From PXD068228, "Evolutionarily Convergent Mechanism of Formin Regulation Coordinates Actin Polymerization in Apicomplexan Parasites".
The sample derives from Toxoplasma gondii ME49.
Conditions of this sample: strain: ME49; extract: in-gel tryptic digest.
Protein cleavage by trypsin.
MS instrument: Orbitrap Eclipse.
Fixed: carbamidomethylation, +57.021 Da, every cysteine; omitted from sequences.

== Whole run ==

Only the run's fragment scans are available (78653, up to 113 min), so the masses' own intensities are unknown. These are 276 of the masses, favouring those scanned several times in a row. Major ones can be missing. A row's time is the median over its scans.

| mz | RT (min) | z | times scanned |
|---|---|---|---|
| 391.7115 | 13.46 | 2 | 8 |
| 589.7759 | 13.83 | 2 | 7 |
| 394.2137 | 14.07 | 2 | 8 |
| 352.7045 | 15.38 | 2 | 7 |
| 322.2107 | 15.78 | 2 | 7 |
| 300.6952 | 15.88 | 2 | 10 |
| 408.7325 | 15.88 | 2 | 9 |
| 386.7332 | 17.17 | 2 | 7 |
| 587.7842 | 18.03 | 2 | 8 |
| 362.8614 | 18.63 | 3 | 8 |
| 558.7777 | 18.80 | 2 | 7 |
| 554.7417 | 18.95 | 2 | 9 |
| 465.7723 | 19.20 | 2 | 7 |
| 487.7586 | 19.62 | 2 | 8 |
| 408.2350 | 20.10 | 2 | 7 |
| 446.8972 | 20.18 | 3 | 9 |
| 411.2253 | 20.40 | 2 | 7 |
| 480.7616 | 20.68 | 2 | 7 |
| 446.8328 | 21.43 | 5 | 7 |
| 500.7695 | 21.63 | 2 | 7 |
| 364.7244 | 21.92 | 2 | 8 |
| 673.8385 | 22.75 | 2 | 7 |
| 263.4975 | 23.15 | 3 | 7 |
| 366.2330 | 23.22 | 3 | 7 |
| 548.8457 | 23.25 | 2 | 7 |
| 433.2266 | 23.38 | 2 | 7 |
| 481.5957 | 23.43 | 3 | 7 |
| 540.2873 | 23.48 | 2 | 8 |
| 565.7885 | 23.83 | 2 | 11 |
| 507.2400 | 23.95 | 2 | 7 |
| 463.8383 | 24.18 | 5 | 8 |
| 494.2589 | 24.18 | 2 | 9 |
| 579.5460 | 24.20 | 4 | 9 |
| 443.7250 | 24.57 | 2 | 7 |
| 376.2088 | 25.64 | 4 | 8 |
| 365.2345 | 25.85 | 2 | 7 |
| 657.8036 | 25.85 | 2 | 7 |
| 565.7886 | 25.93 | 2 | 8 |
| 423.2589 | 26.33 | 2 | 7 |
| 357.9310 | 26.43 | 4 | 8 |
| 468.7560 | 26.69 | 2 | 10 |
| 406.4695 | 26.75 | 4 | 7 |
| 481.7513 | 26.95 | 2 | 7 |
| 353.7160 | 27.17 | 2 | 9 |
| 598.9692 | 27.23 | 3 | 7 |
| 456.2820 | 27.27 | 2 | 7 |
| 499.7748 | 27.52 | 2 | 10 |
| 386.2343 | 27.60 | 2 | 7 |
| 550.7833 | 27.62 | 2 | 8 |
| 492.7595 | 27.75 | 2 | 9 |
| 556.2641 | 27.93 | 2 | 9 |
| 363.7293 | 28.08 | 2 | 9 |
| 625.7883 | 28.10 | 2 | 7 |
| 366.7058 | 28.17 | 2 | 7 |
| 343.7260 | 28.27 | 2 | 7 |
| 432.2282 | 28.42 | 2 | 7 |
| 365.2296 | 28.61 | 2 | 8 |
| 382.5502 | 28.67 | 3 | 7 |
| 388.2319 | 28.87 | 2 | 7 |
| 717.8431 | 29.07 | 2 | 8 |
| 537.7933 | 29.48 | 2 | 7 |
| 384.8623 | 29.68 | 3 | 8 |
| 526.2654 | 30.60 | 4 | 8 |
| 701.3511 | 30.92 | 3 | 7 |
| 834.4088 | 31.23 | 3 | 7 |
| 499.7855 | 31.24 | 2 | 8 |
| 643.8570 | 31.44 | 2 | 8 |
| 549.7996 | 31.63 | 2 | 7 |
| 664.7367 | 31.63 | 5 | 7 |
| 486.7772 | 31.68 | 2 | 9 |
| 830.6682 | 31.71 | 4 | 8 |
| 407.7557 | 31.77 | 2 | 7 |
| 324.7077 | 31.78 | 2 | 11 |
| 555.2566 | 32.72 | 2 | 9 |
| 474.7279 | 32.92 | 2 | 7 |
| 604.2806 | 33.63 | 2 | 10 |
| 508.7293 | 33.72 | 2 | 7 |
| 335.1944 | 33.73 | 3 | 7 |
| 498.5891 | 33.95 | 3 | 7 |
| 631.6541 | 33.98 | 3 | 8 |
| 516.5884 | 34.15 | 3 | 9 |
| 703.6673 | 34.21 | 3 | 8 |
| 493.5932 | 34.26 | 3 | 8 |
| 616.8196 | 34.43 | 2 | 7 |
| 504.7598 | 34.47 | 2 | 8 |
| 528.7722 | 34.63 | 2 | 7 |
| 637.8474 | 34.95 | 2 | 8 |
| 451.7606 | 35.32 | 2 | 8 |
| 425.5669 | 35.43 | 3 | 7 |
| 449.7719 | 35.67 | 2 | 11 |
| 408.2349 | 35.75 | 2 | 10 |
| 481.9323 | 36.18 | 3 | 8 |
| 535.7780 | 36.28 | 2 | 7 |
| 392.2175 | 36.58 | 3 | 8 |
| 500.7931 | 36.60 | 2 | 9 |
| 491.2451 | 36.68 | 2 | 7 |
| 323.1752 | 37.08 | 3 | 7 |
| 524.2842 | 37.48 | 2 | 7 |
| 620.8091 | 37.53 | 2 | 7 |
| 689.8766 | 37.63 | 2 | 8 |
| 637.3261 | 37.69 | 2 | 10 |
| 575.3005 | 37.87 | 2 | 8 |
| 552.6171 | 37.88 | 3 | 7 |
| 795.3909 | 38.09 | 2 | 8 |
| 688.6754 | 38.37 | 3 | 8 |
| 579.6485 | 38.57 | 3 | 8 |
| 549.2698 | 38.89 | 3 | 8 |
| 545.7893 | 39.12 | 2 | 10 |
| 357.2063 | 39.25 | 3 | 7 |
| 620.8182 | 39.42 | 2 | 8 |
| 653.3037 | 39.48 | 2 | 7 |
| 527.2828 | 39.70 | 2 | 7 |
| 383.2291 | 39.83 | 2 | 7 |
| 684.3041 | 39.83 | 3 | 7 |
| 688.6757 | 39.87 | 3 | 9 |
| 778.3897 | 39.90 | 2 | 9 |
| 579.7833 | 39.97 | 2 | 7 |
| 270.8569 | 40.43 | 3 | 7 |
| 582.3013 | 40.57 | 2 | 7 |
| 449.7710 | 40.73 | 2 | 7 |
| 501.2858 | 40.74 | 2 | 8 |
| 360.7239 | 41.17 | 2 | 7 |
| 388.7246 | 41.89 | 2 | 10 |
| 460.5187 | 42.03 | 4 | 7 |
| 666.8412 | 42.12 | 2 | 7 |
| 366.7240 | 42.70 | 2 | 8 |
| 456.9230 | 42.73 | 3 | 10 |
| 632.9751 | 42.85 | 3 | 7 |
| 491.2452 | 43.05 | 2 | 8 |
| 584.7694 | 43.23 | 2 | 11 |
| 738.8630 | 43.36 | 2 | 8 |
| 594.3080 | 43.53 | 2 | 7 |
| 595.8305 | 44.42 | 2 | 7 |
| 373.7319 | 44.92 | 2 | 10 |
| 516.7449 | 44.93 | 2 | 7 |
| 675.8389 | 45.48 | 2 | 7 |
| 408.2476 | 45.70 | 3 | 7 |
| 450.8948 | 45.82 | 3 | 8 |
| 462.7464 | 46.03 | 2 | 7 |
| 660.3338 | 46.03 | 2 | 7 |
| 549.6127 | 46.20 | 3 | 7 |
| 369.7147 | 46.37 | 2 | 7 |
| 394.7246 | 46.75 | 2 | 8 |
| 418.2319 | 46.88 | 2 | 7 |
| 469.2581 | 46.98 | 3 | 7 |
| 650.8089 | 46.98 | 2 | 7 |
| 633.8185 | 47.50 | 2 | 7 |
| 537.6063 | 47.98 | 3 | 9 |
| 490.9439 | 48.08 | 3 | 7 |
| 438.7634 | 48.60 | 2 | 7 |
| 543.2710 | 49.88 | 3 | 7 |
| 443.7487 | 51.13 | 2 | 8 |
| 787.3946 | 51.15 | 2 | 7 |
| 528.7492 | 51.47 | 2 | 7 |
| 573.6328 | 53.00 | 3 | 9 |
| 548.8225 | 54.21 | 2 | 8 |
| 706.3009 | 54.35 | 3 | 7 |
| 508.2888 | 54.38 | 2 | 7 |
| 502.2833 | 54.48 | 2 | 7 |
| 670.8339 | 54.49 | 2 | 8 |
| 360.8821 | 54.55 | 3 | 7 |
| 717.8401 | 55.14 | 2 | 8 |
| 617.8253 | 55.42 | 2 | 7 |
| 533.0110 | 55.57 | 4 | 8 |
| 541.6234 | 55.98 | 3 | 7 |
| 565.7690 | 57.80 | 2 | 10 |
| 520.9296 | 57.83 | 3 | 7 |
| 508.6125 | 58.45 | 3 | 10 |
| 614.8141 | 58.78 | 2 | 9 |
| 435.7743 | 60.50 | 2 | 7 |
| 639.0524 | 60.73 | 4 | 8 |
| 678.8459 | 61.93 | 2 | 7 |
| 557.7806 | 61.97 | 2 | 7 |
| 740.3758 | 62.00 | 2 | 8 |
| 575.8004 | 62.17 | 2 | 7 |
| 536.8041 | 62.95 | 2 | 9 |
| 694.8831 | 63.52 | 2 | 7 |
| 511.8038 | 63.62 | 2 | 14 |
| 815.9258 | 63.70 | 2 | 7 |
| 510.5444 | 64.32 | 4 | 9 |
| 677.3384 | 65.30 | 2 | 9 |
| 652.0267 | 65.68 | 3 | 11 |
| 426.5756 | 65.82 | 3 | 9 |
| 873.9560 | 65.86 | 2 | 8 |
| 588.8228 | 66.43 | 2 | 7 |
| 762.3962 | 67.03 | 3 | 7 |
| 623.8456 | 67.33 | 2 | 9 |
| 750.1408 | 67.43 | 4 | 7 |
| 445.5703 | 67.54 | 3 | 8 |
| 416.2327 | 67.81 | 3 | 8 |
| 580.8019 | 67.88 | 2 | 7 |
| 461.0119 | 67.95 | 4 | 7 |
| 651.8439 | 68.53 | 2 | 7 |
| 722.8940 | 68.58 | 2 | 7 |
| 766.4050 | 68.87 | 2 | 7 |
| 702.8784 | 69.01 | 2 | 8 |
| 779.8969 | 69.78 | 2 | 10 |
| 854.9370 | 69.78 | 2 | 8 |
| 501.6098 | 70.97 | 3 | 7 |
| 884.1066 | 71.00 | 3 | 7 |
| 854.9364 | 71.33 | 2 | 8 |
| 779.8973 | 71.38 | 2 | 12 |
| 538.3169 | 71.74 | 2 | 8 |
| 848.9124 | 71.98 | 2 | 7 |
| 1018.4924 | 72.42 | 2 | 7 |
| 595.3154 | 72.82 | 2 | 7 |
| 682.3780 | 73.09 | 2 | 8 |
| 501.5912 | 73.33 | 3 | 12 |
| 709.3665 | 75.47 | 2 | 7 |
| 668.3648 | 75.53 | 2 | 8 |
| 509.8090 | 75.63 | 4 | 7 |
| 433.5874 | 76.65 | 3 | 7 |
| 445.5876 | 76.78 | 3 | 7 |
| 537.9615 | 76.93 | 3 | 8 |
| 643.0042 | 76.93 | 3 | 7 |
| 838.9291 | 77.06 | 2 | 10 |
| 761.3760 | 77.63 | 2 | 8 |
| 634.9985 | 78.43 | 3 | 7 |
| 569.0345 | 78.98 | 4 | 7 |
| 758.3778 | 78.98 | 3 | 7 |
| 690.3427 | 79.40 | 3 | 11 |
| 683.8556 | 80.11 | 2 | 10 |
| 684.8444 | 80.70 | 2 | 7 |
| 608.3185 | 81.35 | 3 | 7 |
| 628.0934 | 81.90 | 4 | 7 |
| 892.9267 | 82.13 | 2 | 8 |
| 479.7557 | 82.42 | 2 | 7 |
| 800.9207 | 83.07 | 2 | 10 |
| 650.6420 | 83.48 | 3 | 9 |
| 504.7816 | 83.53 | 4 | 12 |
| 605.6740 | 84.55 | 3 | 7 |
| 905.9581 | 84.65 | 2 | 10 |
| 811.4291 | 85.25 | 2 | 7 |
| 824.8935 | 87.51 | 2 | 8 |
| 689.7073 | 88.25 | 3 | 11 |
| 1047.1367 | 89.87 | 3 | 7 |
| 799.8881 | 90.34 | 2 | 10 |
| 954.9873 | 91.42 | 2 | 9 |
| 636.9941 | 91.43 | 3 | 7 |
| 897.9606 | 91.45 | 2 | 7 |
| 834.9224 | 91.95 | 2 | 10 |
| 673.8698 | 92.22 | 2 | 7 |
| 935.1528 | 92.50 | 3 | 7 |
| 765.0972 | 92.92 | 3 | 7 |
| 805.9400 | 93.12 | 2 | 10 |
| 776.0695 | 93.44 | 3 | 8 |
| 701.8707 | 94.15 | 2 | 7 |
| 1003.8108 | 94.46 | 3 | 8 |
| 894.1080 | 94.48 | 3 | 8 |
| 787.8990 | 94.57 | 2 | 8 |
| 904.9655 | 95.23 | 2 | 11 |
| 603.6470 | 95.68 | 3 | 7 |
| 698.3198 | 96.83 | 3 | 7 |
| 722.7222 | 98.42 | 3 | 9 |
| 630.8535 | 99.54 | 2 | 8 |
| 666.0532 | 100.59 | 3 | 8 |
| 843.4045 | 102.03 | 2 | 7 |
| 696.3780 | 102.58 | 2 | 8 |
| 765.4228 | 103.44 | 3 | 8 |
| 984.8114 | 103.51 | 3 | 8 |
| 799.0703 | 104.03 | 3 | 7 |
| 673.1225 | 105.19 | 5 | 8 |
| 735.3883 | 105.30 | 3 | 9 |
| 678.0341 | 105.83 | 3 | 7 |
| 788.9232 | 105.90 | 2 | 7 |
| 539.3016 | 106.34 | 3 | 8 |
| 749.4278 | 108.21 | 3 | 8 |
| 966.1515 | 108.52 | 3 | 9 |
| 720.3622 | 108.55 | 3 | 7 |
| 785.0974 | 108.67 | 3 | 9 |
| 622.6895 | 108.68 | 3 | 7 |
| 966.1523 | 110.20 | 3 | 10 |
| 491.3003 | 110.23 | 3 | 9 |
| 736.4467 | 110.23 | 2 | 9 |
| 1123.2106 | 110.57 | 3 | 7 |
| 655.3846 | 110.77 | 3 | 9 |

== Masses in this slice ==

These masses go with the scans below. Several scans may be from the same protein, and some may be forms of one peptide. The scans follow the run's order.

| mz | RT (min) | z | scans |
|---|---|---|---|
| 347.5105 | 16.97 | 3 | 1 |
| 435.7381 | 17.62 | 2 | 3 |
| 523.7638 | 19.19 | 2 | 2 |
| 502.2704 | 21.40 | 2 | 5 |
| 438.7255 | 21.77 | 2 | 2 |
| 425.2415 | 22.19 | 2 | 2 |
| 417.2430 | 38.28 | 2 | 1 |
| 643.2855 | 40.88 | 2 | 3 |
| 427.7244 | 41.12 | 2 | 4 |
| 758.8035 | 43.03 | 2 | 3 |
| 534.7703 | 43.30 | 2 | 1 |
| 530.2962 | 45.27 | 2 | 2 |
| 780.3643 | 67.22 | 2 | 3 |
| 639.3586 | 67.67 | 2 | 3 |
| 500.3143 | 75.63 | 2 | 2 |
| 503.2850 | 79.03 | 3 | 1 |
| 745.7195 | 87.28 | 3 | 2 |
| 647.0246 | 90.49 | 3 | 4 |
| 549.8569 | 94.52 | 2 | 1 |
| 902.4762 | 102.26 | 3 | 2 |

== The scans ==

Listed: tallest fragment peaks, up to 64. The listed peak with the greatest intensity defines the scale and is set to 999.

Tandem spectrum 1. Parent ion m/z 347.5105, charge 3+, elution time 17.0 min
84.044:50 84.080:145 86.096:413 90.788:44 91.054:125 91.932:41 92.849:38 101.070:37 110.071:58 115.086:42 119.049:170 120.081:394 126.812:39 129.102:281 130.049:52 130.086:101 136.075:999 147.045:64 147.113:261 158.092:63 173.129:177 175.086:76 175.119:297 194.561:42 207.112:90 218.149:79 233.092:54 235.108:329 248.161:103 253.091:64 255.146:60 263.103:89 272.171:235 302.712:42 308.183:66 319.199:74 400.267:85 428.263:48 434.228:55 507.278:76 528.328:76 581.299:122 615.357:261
Rank 1: YDFSQKPR
Confidence: 0.99
Other possibilities: none
Interpreted peaks: 84.044 is Q-NH3 immonium, 84.080 is K-NH3 immonium, 101.070 is Q immonium, 120.081 is F immonium, 136.075 is Y immonium, 158.092 is y_1-NH3, 175.119 is y_1, 207.112 is int(FS-CO), 235.108 is int(FS), 255.146 is y_2-NH3, 263.103 is int(DF), 272.171 is y_2, 308.183 is y_5++, 400.267 is y_3, 528.328 is y_4, 615.357 is y_5

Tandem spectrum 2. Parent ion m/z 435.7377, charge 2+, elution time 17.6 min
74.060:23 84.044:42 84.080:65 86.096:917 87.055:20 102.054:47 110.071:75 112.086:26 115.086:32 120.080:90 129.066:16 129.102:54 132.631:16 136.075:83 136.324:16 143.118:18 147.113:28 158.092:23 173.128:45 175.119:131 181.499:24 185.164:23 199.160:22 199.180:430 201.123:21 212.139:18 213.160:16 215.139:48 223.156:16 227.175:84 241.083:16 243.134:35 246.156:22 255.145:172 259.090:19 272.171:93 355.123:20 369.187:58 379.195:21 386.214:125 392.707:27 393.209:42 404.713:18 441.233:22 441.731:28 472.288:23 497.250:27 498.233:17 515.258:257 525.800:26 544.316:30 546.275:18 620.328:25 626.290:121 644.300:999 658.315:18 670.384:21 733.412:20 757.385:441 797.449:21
Rank 1: LLEENPR
Confidence: 0.99
Other possibilities: none
Interpreted peaks: 84.044 is E-H2O immonium, 86.096 is L/I immonium, 87.055 is N immonium, 102.054 is E immonium, 112.086 is R-NH3 immonium, 158.092 is y_1-NH3, 175.119 is y_1, 199.180 is a_2, 215.139 is int(LE-CO), 227.175 is b_2, 243.134 is int(LE), 255.145 is y_2-NH3, 272.171 is y_2, 369.187 is y_3-NH3, 379.195 is y_6++, 386.214 is y_3, 497.250 is y_4-H2O, 498.233 is y_4-NH3, 515.258 is y_4, 626.290 is y_5-H2O, 644.300 is y_5, 757.385 is y_6

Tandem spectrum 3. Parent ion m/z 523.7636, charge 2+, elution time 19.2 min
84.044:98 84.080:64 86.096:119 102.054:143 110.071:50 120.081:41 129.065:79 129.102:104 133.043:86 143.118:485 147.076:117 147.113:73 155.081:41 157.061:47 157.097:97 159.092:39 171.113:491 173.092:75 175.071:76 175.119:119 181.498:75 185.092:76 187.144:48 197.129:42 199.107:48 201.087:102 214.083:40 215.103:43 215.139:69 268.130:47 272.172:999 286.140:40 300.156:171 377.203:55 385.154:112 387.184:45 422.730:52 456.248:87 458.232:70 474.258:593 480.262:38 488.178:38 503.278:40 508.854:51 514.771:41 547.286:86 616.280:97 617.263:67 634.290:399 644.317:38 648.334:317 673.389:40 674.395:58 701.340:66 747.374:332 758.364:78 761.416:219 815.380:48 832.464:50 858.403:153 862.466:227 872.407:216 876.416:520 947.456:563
Rank 1: VAEICPTEK
Confidence: 0.99
Other possibilities: none
Interpreted peaks: 84.044 is E-H2O immonium, 84.080 is K-NH3 immonium, 86.096 is L/I immonium, 102.054 is E immonium, 129.102 is y_1-H2O, 133.043 is C(cam) immonium, 143.118 is a_2, 147.113 is y_1, 171.113 is b_2, 173.092 is int(AE-CO), 199.107 is int(PT), 201.087 is int(AE), 300.156 is b_3, 377.203 is y_3, 456.248 is y_4-H2O, 474.258 is y_4, 616.280 is y_5-H2O, 617.263 is y_5-NH3, 634.290 is y_5, 747.374 is y_6, 858.403 is y_7-H2O, 876.416 is y_7, 947.456 is y_8

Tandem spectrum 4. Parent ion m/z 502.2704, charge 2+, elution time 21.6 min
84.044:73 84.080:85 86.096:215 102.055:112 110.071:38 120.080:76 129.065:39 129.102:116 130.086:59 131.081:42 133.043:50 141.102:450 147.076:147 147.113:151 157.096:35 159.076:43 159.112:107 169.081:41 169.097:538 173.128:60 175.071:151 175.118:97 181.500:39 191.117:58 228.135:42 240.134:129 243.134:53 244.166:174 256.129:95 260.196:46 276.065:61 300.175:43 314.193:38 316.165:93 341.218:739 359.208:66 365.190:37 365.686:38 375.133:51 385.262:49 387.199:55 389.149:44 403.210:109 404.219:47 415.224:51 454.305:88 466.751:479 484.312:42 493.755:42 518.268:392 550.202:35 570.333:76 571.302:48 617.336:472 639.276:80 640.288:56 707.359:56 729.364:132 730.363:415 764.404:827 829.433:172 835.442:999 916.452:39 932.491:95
Rank 1: APAFVNQTR
Confidence: 0.99
Other possibilities: none
Interpreted peaks: 84.044 is Q-NH3 immonium, 120.080 is F immonium, 141.102 is a_2, 169.097 is b_2, 175.118 is y_1, 240.134 is b_3, 316.165 is int(PAF), 359.208 is a_4, 387.199 is b_4, 404.219 is y_3, 466.751 is y_8++, 493.755 is parent-NH3++, 518.268 is y_4, 617.336 is y_5, 764.404 is y_6, 835.442 is y_7, 932.491 is y_8

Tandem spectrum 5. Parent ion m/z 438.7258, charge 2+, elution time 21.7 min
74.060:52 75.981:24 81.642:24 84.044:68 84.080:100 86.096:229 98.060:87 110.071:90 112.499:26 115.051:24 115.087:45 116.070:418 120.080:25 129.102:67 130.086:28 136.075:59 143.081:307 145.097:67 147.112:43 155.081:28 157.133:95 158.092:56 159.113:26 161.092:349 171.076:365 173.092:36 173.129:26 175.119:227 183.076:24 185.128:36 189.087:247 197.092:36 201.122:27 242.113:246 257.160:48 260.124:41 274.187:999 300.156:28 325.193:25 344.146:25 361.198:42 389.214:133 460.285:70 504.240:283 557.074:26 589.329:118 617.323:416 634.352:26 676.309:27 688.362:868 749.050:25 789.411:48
Rank 1: STALDDVR
Confidence: 0.99
Other possibilities: none
Interpreted peaks: 74.060 is T immonium, 86.096 is L/I immonium, 145.097 is int(TA-CO), 155.081 is int(TA-H2O), 157.133 is int(AL-CO), 158.092 is y_1-NH3, 161.092 is a_2, 171.076 is b_2-H2O, 173.092 is int(TA), 175.119 is y_1, 185.128 is int(AL), 189.087 is b_2, 242.113 is b_3-H2O, 257.160 is y_2-NH3, 260.124 is b_3, 274.187 is y_2, 300.156 is int(ALD), 344.146 is int(LDD), 389.214 is y_3, 504.240 is y_4, 617.323 is y_5, 688.362 is y_6, 789.411 is y_7

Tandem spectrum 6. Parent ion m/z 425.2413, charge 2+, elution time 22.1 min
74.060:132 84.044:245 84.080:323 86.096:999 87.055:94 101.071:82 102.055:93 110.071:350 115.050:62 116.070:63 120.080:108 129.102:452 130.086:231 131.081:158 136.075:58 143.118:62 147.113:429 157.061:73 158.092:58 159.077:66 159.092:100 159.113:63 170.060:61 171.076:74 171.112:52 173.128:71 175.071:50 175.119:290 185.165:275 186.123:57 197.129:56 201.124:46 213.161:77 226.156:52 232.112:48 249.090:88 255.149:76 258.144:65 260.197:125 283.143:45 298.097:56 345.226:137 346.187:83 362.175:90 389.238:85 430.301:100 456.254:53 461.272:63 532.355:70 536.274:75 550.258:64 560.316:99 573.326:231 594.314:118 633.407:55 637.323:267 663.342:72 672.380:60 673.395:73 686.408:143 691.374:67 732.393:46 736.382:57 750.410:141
Rank 1: VLTM[Oxidation]LEK
Confidence: 0.99
Other possibilities: none
Interpreted peaks: 74.060 is T immonium, 84.044 is E-H2O immonium, 84.080 is K-NH3 immonium, 86.096 is L/I immonium, 102.055 is E immonium, 129.102 is y_1-H2O, 130.086 is y_1-NH3, 147.113 is y_1, 185.165 is a_2, 213.161 is b_2, 258.144 is y_2-H2O, 362.175 is int(LTM[Oxidation]), 389.238 is y_3, 536.274 is y_4, 573.326 is y_5-CH4SO, 637.323 is y_5, 686.408 is y_6-CH4SO, 732.393 is y_6-H2O, 750.410 is y_6

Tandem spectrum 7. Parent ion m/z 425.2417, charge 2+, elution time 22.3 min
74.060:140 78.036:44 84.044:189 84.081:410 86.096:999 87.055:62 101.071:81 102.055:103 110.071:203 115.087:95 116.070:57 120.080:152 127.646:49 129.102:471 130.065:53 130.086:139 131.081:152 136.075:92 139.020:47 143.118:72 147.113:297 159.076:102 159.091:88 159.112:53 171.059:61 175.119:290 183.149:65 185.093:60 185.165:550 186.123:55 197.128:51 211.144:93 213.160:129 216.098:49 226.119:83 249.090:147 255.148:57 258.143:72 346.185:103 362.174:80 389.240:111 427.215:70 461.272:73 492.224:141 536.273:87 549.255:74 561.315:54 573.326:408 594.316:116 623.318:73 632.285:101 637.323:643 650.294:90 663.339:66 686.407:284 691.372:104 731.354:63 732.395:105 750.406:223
The same precursor as scan 6 and at about the same time. Recurring here: scan 6's b_2, y_1, y_3, y_4, y_5 and y_6.
Rank 1: VLTM[Oxidation]LEK
Confidence: 0.99
Other possibilities: none
Interpreted peaks: 74.060 is T immonium, 84.044 is E-H2O immonium, 84.081 is K-NH3 immonium, 86.096 is L/I immonium, 102.055 is E immonium, 129.102 is y_1-H2O, 130.086 is y_1-NH3, 147.113 is y_1, 185.165 is a_2, 213.160 is b_2, 258.143 is y_2-H2O, 362.174 is int(LTM[Oxidation]), 389.240 is y_3, 536.273 is y_4, 573.326 is y_5-CH4SO, 637.323 is y_5, 686.407 is y_6-CH4SO, 732.395 is y_6-H2O, 750.406 is y_6

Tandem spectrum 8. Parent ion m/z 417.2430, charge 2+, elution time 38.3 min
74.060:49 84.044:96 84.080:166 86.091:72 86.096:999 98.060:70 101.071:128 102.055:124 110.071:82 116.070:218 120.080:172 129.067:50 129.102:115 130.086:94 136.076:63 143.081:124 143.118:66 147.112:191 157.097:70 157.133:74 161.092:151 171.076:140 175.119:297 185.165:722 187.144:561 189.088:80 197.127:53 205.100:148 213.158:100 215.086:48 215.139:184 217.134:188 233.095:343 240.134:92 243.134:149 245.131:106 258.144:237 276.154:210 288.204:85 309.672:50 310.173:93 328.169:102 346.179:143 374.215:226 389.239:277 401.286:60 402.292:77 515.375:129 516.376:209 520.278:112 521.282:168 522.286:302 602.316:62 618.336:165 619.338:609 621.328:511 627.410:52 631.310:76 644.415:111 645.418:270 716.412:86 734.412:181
Against scan 6, the neutral mass is about 16.00 Da lighter. Recurring here: scan 6's b_2, y_1 and y_3. Shifted by that mass: that scan's y_4 to 520.278, y_5 to 621.328, y_6 to 734.412.
Rank 1: VLTMLEK
Confidence: 0.98
Other possibilities: none
Interpreted peaks: 74.060 is T immonium, 84.044 is E-H2O immonium, 84.080 is K-NH3 immonium, 86.096 is L/I immonium, 102.055 is E immonium, 129.102 is y_1-H2O, 130.086 is y_1-NH3, 147.112 is y_1, 185.165 is a_2, 213.158 is b_2, 258.144 is y_2-H2O, 276.154 is y_2, 328.169 is int(LTM-H2O), 346.179 is int(LTM), 389.239 is y_3, 520.278 is y_4, 621.328 is y_5, 734.412 is y_6

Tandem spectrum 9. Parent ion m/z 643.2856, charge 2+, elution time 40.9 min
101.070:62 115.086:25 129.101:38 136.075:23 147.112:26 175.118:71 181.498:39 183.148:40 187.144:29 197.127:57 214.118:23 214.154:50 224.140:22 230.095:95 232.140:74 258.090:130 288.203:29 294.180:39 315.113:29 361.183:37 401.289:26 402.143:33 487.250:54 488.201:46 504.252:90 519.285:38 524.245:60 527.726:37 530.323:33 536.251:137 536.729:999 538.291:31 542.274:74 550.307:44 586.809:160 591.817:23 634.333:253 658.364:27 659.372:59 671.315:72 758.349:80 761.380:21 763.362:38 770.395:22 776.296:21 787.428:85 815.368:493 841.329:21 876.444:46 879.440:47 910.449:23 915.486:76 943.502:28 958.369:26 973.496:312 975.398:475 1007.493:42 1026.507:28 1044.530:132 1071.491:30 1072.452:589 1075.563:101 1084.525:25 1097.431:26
Rank 1: GGVPCGSFYEGR
Confidence: 0.99
Other possibilities: none
Interpreted peaks: 136.075 is Y immonium, 175.118 is y_1, 197.127 is int(VP), 214.118 is b_3, 230.095 is int(PC-CO), 232.140 is y_2, 258.090 is int(PC), 315.113 is int(PCG), 361.183 is y_3, 402.143 is int(PCGS), 488.201 is y_8++, 524.245 is y_4, 527.726 is y_9-H2O++, 536.729 is y_9++, 671.315 is y_5, 758.349 is y_6, 815.368 is y_7, 958.369 is y_8-NH3, 975.398 is y_8, 1072.452 is y_9

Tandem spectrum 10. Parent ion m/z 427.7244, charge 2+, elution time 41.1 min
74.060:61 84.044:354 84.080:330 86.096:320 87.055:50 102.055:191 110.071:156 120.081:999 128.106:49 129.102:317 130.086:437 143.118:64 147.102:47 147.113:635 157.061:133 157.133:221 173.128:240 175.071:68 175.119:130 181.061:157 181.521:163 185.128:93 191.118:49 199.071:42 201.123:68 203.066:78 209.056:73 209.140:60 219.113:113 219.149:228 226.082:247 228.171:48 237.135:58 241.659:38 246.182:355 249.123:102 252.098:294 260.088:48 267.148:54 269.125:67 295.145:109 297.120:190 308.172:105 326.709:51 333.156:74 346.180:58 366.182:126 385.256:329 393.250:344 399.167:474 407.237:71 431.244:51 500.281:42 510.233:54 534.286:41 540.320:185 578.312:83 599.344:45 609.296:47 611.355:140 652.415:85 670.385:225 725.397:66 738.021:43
Rank 1: ENAFFVK
Confidence: 0.99
Other possibilities: none
Interpreted peaks: 84.044 is E-H2O immonium, 84.080 is K-NH3 immonium, 87.055 is N immonium, 102.055 is a_1, 120.081 is F immonium, 129.102 is y_1-H2O, 130.086 is y_1-NH3, 147.113 is y_1, 226.082 is b_2-H2O, 228.171 is y_2-H2O, 246.182 is y_2, 297.120 is b_3-H2O, 333.156 is int(NAF), 366.182 is int(AFF), 393.250 is y_3, 540.320 is y_4, 611.355 is y_5, 725.397 is y_6

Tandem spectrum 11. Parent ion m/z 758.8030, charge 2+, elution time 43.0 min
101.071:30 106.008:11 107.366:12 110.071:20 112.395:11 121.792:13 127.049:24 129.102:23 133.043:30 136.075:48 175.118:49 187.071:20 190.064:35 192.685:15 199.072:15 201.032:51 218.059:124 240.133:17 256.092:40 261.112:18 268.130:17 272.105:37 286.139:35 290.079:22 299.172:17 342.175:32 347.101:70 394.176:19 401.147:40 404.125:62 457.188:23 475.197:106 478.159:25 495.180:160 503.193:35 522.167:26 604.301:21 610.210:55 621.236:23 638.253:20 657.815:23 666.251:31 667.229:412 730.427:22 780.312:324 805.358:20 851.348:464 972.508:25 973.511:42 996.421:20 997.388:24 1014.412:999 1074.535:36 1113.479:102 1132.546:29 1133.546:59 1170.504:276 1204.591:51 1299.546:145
Rank 1: GCEGVYALGDCCR
Confidence: 0.99
Other possibilities: none
Interpreted peaks: 133.043 is C(cam) immonium, 136.075 is Y immonium, 175.118 is y_1, 187.071 is int(EG), 190.064 is a_2, 218.059 is b_2, 268.130 is int(EGV-H2O), 286.139 is int(EGV), 290.079 is int(CE), 347.101 is b_3, 404.125 is b_4, 475.197 is a_5, 495.180 is y_3, 503.193 is b_5, 610.210 is y_4, 666.251 is b_6, 667.229 is y_5, 780.312 is y_6, 851.348 is y_7, 997.388 is y_8-NH3, 1014.412 is y_8, 1113.479 is y_9, 1170.504 is y_10, 1299.546 is y_11

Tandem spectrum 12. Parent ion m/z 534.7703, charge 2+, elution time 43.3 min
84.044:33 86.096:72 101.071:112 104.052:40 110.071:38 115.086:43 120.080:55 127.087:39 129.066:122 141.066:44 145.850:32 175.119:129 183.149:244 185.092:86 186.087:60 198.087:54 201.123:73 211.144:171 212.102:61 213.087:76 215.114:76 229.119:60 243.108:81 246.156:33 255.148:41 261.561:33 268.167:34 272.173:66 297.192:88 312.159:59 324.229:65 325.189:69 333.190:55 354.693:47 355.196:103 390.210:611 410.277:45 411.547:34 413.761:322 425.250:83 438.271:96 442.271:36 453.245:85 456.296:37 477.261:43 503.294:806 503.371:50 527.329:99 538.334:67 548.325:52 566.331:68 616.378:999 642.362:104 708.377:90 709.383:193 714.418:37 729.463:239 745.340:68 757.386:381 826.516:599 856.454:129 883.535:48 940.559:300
Rank 1: DPVDDAAIPR
Confidence: 0.99
Other possibilities: none
Interpreted peaks: 86.096 is L/I immonium, 175.119 is y_1, 185.092 is a_2, 213.087 is b_2, 255.148 is y_2-NH3, 272.173 is y_2, 312.159 is b_3, 456.296 is y_4, 477.261 is y_9++, 527.329 is y_5, 642.362 is y_6, 757.386 is y_7, 856.454 is y_8
Apparently also in the isolation window: GAGGPILIGSAR [z=2] - 129.066 is b_2, 186.087 is b_3, 243.108 is b_4, 246.156 is y_2, 333.190 is y_3, 390.210 is y_4, 453.245 is b_6, 503.294 is y_5, 566.331 is b_7, 616.378 is y_6, 729.463 is y_7, 826.516 is y_8, 883.535 is y_9, 940.559 is y_10

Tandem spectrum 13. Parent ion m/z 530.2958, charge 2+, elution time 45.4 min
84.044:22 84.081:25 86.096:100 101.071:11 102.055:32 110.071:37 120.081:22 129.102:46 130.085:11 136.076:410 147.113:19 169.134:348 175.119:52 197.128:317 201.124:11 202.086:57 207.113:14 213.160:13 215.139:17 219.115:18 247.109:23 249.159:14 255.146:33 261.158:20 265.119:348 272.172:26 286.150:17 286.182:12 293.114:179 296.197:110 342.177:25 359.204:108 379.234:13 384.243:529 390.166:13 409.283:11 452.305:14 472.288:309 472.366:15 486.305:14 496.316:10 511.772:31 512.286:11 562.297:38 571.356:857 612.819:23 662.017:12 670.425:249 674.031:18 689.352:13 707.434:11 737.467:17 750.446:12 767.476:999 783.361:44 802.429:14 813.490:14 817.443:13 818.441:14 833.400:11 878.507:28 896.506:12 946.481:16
Rank 1: YEPVVISPR
Confidence: 0.99
Other possibilities: none
Interpreted peaks: 84.044 is E-H2O immonium, 86.096 is L/I immonium, 102.055 is E immonium, 136.076 is Y immonium, 169.134 is int(PV-CO), 175.119 is y_1, 197.128 is int(PV), 201.124 is int(IS), 213.160 is int(VI), 255.146 is y_2-NH3, 265.119 is a_2, 272.172 is y_2, 286.182 is y_5++, 293.114 is b_2, 296.197 is int(PVV), 342.177 is y_3-NH3, 359.204 is y_3, 384.243 is y_7++, 390.166 is b_3, 409.283 is int(PVVI), 472.288 is y_4, 496.316 is int(PVVIS), 571.356 is y_5, 670.425 is y_6, 750.446 is y_7-NH3, 767.476 is y_7, 878.507 is y_8-H2O

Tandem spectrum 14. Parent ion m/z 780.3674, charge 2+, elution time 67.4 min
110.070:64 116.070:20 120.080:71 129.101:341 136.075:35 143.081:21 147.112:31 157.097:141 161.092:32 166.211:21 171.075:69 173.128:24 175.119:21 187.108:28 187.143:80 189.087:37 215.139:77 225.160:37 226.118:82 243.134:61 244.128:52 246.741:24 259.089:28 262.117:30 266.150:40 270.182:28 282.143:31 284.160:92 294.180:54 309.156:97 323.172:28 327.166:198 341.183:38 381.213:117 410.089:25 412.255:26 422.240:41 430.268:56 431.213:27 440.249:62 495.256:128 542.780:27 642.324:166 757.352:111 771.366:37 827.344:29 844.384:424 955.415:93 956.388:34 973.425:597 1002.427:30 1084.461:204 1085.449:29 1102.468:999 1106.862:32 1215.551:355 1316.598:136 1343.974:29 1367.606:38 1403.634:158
Rank 1: GVSTLEESDFNSFK
Confidence: 0.99
Other possibilities: none
Interpreted peaks: 120.080 is F immonium, 129.101 is a_2, 147.112 is y_1, 157.097 is b_2, 161.092 is int(ST-CO), 171.075 is int(ST-H2O), 187.108 is int(VS), 187.143 is int(TL-CO), 189.087 is int(ST), 215.139 is int(TL), 226.118 is b_3-H2O, 243.134 is int(LE), 244.128 is b_3, 262.117 is int(FN), 294.180 is y_2, 327.166 is b_4-H2O, 381.213 is y_3, 431.213 is int(STLE), 440.249 is b_5-H2O, 495.256 is y_4, 642.324 is y_5, 757.352 is y_6, 771.366 is parent-H2O++, 844.384 is y_7, 955.415 is y_8-H2O, 956.388 is y_8-NH3, 973.425 is y_8, 1084.461 is y_9-H2O, 1085.449 is y_9-NH3, 1102.468 is y_9, 1215.551 is y_10, 1316.598 is y_11, 1403.634 is y_12

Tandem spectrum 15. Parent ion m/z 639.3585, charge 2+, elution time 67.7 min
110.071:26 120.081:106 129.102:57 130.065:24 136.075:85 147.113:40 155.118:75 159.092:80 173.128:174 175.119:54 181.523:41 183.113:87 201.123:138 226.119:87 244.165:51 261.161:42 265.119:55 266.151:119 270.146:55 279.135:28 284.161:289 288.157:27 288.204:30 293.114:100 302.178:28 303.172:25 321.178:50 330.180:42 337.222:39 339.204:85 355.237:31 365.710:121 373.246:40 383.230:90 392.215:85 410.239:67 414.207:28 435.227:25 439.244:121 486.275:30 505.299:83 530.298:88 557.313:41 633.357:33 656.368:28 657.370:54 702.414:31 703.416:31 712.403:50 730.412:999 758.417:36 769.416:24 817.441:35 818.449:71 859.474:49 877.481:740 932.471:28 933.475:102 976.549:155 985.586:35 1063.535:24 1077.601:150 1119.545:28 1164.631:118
Rank 1: LSTVFPQLASSK
Confidence: 0.99
Other possibilities: none
Interpreted peaks: 120.081 is F immonium, 129.102 is y_1-H2O, 147.113 is y_1, 173.128 is a_2, 183.113 is b_2-H2O, 201.123 is b_2, 226.119 is int(PQ), 270.146 is int(STV-H2O), 284.161 is b_3-H2O, 288.157 is int(STV), 321.178 is y_3, 339.204 is int(PQL), 365.710 is y_7++, 383.230 is b_4-H2O, 392.215 is y_4, 410.239 is int(PQLA), 435.227 is int(STVF), 439.244 is y_8++, 486.275 is int(FPQL), 505.299 is y_5, 530.298 is b_5-H2O, 633.357 is y_6, 712.403 is y_7-H2O, 730.412 is y_7, 859.474 is y_8-H2O, 877.481 is y_8, 976.549 is y_9, 1077.601 is y_10, 1164.631 is y_11

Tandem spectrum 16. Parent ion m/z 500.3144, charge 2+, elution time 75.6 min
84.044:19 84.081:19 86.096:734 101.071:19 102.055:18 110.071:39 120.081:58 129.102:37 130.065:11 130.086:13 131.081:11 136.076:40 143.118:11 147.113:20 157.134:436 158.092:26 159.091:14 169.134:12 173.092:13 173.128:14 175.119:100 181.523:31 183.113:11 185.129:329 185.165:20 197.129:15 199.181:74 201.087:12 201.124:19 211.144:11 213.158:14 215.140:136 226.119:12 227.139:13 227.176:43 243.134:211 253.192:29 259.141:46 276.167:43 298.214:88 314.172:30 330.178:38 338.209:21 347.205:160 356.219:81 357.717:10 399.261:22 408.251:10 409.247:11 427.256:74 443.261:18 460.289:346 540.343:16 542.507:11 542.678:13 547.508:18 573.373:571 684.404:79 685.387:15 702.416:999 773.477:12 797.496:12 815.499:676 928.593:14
Rank 1: ALLLISDVR
Confidence: 0.35
Other possibilities: none
Interpreted peaks: 86.096 is L/I immonium, 157.134 is a_2, 158.092 is y_1-NH3, 173.128 is int(IS-CO), 175.119 is y_1, 183.113 is int(IS-H2O), 185.129 is b_2, 199.181 is int(LL-CO), 201.124 is int(IS), 227.176 is int(LL), 298.214 is b_3, 408.251 is y_7++, 684.404 is y_6-H2O, 685.387 is y_6-NH3, 702.416 is y_6, 797.496 is y_7-H2O, 815.499 is y_7

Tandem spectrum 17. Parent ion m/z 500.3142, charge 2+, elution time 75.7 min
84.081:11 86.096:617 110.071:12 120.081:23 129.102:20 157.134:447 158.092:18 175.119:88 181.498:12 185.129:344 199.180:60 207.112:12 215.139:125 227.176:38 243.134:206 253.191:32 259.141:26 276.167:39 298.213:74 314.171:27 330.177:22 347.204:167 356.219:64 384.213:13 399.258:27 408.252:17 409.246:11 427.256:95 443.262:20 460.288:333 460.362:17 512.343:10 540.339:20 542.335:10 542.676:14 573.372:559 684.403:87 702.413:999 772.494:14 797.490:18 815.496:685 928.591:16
Rank 1: ALLLISDVR
Confidence: 0.55
Other possibilities: none
Interpreted peaks: 86.096 is L/I immonium, 157.134 is a_2, 158.092 is y_1-NH3, 175.119 is y_1, 185.129 is b_2, 199.180 is int(LL-CO), 227.176 is int(LL), 298.213 is b_3, 408.252 is y_7++, 684.403 is y_6-H2O, 702.413 is y_6, 797.490 is y_7-H2O, 815.496 is y_7, 928.591 is y_8

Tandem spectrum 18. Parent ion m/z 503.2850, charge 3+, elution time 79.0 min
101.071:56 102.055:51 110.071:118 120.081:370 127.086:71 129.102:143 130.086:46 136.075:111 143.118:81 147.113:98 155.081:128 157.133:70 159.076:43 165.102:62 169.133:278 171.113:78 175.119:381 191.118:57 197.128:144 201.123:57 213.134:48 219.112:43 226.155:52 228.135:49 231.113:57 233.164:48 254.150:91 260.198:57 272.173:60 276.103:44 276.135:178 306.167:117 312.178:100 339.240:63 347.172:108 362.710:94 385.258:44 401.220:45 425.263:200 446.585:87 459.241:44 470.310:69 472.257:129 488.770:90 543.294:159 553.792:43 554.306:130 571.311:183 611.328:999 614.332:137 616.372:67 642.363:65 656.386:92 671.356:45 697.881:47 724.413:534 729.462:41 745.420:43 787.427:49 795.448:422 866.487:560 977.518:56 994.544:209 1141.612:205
Rank 1: LGPVFQAALGELHR
Confidence: 0.99
Other possibilities: none
Interpreted peaks: 101.071 is Q immonium, 102.055 is E immonium, 110.071 is H immonium, 120.081 is F immonium, 127.086 is int(GP-CO), 143.118 is a_2, 155.081 is int(GP), 169.133 is int(PV-CO), 171.113 is b_2, 175.119 is y_1, 197.128 is int(PV), 213.134 is y_3++, 254.150 is int(GPV), 276.135 is int(FQ), 306.167 is y_5++, 312.178 is y_2, 347.172 is int(FQA), 362.710 is y_6++, 401.220 is int(GPVF), 425.263 is y_3, 446.585 is y_12+++, 472.257 is int(PVFQ), 488.770 is y_9-H2O++, 543.294 is int(PVFQA), 554.306 is y_4, 571.311 is y_10++, 611.328 is y_5, 614.332 is int(PVFQAA), 642.363 is b_6, 697.881 is y_13++, 724.413 is y_6, 795.448 is y_7, 866.487 is y_8, 977.518 is y_9-NH3, 994.544 is y_9, 1141.612 is y_10

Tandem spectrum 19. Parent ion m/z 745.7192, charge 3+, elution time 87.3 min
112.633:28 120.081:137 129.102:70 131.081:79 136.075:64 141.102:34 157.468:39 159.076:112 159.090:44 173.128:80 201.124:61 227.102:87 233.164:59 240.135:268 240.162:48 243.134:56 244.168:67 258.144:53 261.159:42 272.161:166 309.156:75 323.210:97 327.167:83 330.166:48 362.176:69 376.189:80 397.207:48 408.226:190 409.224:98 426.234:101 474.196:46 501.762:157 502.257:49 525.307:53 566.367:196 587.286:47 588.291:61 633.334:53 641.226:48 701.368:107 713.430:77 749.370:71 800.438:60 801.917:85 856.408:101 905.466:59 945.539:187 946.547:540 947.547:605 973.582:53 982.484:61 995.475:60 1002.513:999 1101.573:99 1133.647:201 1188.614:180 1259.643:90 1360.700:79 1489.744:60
Rank 1: SALFDVIETASVPGVSEEEKK
Confidence: 0.99
Other possibilities: none
Interpreted peaks: 120.081 is F immonium, 129.102 is y_1-H2O, 131.081 is a_2, 159.076 is b_2, 244.168 is a_3, 258.144 is y_4-H2O++, 272.161 is b_3, 376.189 is int(LFD), 501.762 is y_9++, 633.334 is b_6, 749.370 is y_6, 801.917 is y_15++, 905.466 is y_8, 1002.513 is y_9, 1101.573 is y_10, 1188.614 is y_11, 1259.643 is y_12, 1360.700 is y_13, 1489.744 is y_14

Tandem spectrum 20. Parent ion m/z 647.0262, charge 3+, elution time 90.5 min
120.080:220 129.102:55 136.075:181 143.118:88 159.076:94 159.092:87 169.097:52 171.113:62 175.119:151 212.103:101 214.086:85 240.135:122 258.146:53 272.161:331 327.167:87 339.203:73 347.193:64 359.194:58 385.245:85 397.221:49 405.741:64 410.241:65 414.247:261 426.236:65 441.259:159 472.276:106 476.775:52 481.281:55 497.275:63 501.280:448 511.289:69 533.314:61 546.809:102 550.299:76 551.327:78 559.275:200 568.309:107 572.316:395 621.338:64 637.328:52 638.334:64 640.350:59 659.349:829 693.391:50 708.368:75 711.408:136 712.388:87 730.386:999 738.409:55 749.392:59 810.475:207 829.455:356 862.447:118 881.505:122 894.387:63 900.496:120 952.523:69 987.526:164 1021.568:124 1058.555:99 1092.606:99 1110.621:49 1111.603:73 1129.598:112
Rank 1: TGLLSPAAVAASAVASASPAAR
Confidence: 0.99
Other possibilities: none
Interpreted peaks: 143.118 is int(GL-CO), 159.076 is b_2, 169.097 is int(PA), 171.113 is int(GL), 175.119 is y_1, 240.135 is int(PAA), 258.146 is int(SAV), 272.161 is b_3, 327.167 is int(SPAA), 339.203 is int(PAAV), 385.245 is b_4, 397.221 is y_4-NH3, 410.241 is int(PAAVA), 414.247 is y_4, 472.276 is b_5, 481.281 is int(PAAVAA), 501.280 is y_5, 572.316 is y_6, 659.349 is y_7, 693.391 is b_8-H2O, 711.408 is b_8, 730.386 is y_8, 810.475 is b_9, 829.455 is y_9, 881.505 is b_10, 900.496 is y_10, 987.526 is y_11, 1021.568 is b_12-H2O, 1058.555 is y_12, 1092.606 is b_13-H2O, 1110.621 is b_13, 1129.598 is y_13

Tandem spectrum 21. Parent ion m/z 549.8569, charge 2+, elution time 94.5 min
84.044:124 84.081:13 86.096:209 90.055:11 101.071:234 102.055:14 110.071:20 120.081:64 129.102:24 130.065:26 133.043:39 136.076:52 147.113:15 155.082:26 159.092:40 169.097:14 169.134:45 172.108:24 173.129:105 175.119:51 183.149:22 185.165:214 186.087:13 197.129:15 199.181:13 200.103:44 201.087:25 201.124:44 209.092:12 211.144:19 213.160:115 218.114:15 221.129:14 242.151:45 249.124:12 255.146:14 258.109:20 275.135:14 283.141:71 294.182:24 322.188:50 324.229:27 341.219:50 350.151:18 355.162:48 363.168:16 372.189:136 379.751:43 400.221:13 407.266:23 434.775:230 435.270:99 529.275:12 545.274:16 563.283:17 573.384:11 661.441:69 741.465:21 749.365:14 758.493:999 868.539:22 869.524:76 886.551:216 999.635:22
Rank 1: VLQPLLLFR
Confidence: 0.99
Other possibilities: none
Interpreted peaks: 84.044 is Q-NH3 immonium, 86.096 is L/I immonium, 101.071 is Q immonium, 120.081 is F immonium, 175.119 is y_1, 183.149 is int(PL-CO), 185.165 is a_2, 211.144 is int(PL), 213.160 is b_2, 242.151 is int(LQ), 322.188 is y_2, 324.229 is int(PLL), 341.219 is b_3, 379.751 is y_6++, 435.270 is y_3, 661.441 is y_5, 741.465 is y_6-NH3, 758.493 is y_6, 869.524 is y_7-NH3, 886.551 is y_7, 999.635 is y_8

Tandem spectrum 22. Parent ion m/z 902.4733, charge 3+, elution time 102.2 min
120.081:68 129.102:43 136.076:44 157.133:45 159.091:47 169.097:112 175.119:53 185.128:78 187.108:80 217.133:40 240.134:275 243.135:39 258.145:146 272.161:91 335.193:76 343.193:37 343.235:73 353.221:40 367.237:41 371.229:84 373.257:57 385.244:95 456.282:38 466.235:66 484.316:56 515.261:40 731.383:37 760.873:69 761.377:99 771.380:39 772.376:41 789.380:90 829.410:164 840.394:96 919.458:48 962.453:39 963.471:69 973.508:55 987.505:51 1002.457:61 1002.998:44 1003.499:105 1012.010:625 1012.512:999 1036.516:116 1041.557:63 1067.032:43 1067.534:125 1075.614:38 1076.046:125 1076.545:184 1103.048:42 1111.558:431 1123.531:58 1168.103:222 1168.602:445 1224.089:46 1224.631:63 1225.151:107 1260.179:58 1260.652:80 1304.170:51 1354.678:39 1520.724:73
Rank 1: VSALLAQPPRPFSAFSPVSTWMSTK
Confidence: 0.99
Other possibilities: none
Interpreted peaks: 120.081 is F immonium, 129.102 is y_1-H2O, 157.133 is int(AL-CO), 159.091 is W immonium, 169.097 is b_2-H2O, 185.128 is int(AL), 187.108 is b_2, 240.134 is b_3-H2O, 258.145 is b_3, 272.161 is int(SAL), 335.193 is y_3, 343.235 is a_4, 353.221 is b_4-H2O, 371.229 is b_4, 385.244 is int(SALL), 466.235 is y_4, 484.316 is b_5, 840.394 is y_7, 1002.998 is y_18-H2O++, 1003.499 is y_18-NH3++, 1012.010 is y_18++, 1012.512 is y_18++ 13C, 1036.516 is y_9, 1067.032 is y_19-H2O++, 1067.534 is y_19-NH3++, 1076.046 is y_19++, 1076.545 is y_19++ 13C, 1103.048 is y_20-NH3++, 1111.558 is y_20++, 1168.103 is y_21++, 1168.602 is y_21++ 13C, 1224.631 is y_22++

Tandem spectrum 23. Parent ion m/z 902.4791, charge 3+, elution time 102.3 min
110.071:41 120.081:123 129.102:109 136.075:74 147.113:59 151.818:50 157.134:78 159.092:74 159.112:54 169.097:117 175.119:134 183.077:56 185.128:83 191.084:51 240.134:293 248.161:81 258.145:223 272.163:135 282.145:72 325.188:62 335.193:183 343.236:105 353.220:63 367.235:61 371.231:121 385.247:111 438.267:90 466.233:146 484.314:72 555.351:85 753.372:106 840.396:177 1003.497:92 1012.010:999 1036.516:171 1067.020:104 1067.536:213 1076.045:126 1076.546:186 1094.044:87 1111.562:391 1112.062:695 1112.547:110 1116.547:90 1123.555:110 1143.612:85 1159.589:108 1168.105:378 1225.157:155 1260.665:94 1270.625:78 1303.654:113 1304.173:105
Same precursor as scan 22 and at about the same time. Recurring here: scan 22's y_3, y_4, y_7, y_9, y_18++, y_19++, y_20++ and y_21++.
Rank 1: VSALLAQPPRPFSAFSPVSTWMSTK
Confidence: 0.99
Other possibilities: none
Interpreted peaks: 120.081 is F immonium, 129.102 is y_1-H2O, 147.113 is y_1, 157.134 is int(AL-CO), 159.112 is a_2, 169.097 is b_2-H2O, 185.128 is int(AL), 240.134 is b_3-H2O, 248.161 is y_2, 258.145 is b_3, 272.163 is int(SAL), 335.193 is y_3, 343.236 is a_4, 353.220 is b_4-H2O, 371.231 is b_4, 385.247 is int(SALL), 466.233 is y_4, 484.314 is b_5, 555.351 is b_6, 753.372 is y_6, 840.396 is y_7, 1003.497 is y_18-NH3++, 1012.010 is y_18++, 1036.516 is y_9, 1067.536 is y_19-NH3++, 1076.045 is y_19++, 1076.546 is y_19++ 13C, 1111.562 is y_20++, 1112.062 is y_20++ 13C, 1123.555 is y_10, 1159.589 is y_21-NH3++, 1168.105 is y_21++, 1270.625 is y_11

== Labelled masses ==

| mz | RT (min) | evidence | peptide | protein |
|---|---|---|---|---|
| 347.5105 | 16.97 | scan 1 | YDFSQKPR | NDH2-I |
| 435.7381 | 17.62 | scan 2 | LLEENPR | NDH2-I |
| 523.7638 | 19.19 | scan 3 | VAEICPTEK | NDH2-I |
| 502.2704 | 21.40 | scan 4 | APAFVNQTR | NDH2-I |
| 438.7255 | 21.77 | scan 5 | STALDDVR | Transmembrane protein (A0A125YRJ5) |
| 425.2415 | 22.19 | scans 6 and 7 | VLTM[Oxidation]LEK | Transmembrane protein (A0A125YRJ5) |
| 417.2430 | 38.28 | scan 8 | VLTMLEK | Transmembrane protein (A0A125YRJ5) |
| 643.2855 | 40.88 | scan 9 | GGVPCGSFYEGR | NDH2-I |
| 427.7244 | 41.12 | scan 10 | ENAFFVK | NDH2-I |
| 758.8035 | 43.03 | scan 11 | GCEGVYALGDCCR | NDH2-I |
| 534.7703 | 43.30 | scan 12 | DPVDDAAIPR | Transmembrane protein (A0A125YRJ5) |
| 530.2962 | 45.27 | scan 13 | YEPVVISPR | NDH2-I |
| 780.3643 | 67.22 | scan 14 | GVSTLEESDFNSFK | Transmembrane protein (A0A125YRJ5) |
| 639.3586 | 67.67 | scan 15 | LSTVFPQLASSK | NDH2-I |
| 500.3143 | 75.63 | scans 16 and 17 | ALLLISDVR (uncertain) | COG complex component COG2 C-terminal domain-containing protein (S8F590), if the peptide is right |
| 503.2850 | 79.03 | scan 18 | LGPVFQAALGELHR | COG complex component COG2 C-terminal domain-containing protein (S8F590) |
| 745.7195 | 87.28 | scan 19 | SALFDVIETASVPGVSEEEKK | NDH2-I |
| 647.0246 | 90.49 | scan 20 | TGLLSPAAVAASAVASASPAAR | NDH2-I |
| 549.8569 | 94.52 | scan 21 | VLQPLLLFR | COG complex component COG2 C-terminal domain-containing protein (S8F590) |
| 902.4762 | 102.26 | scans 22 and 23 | VSALLAQPPRPFSAFSPVSTWMSTK | NDH2-I |

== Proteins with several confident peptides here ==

- Scans 1, 2, 3, 4, 9, 10, 11, 13, 15, 19, 20, 22 and 23: 12 peptides of NADH:ubiquinone reductase (non-electrogenic) (NDH2-I, A0A125YSM7). These scans cover residues 39-63, 71-92, 122-130, 163-183, 225-231, 241-261, 327-333, 413-425, 460-479 and 532-540 of its 618 residues.
- Scans 5, 6, 7, 8, 12 and 14: 4 peptides of Transmembrane protein (TGME49_238150, A0A125YRJ5). These scans cover residues 44-53, 121-128, 266-272 and 279-292 of its 349 residues.
- Scans 18 and 21: 2 peptides of COG complex component COG2 C-terminal domain-containing protein (TGME49_273580, S8F590). These scans cover residues 1164-1177 and 1294-1302 of its 1423 residues. Scans 16 and 17 may belong here too.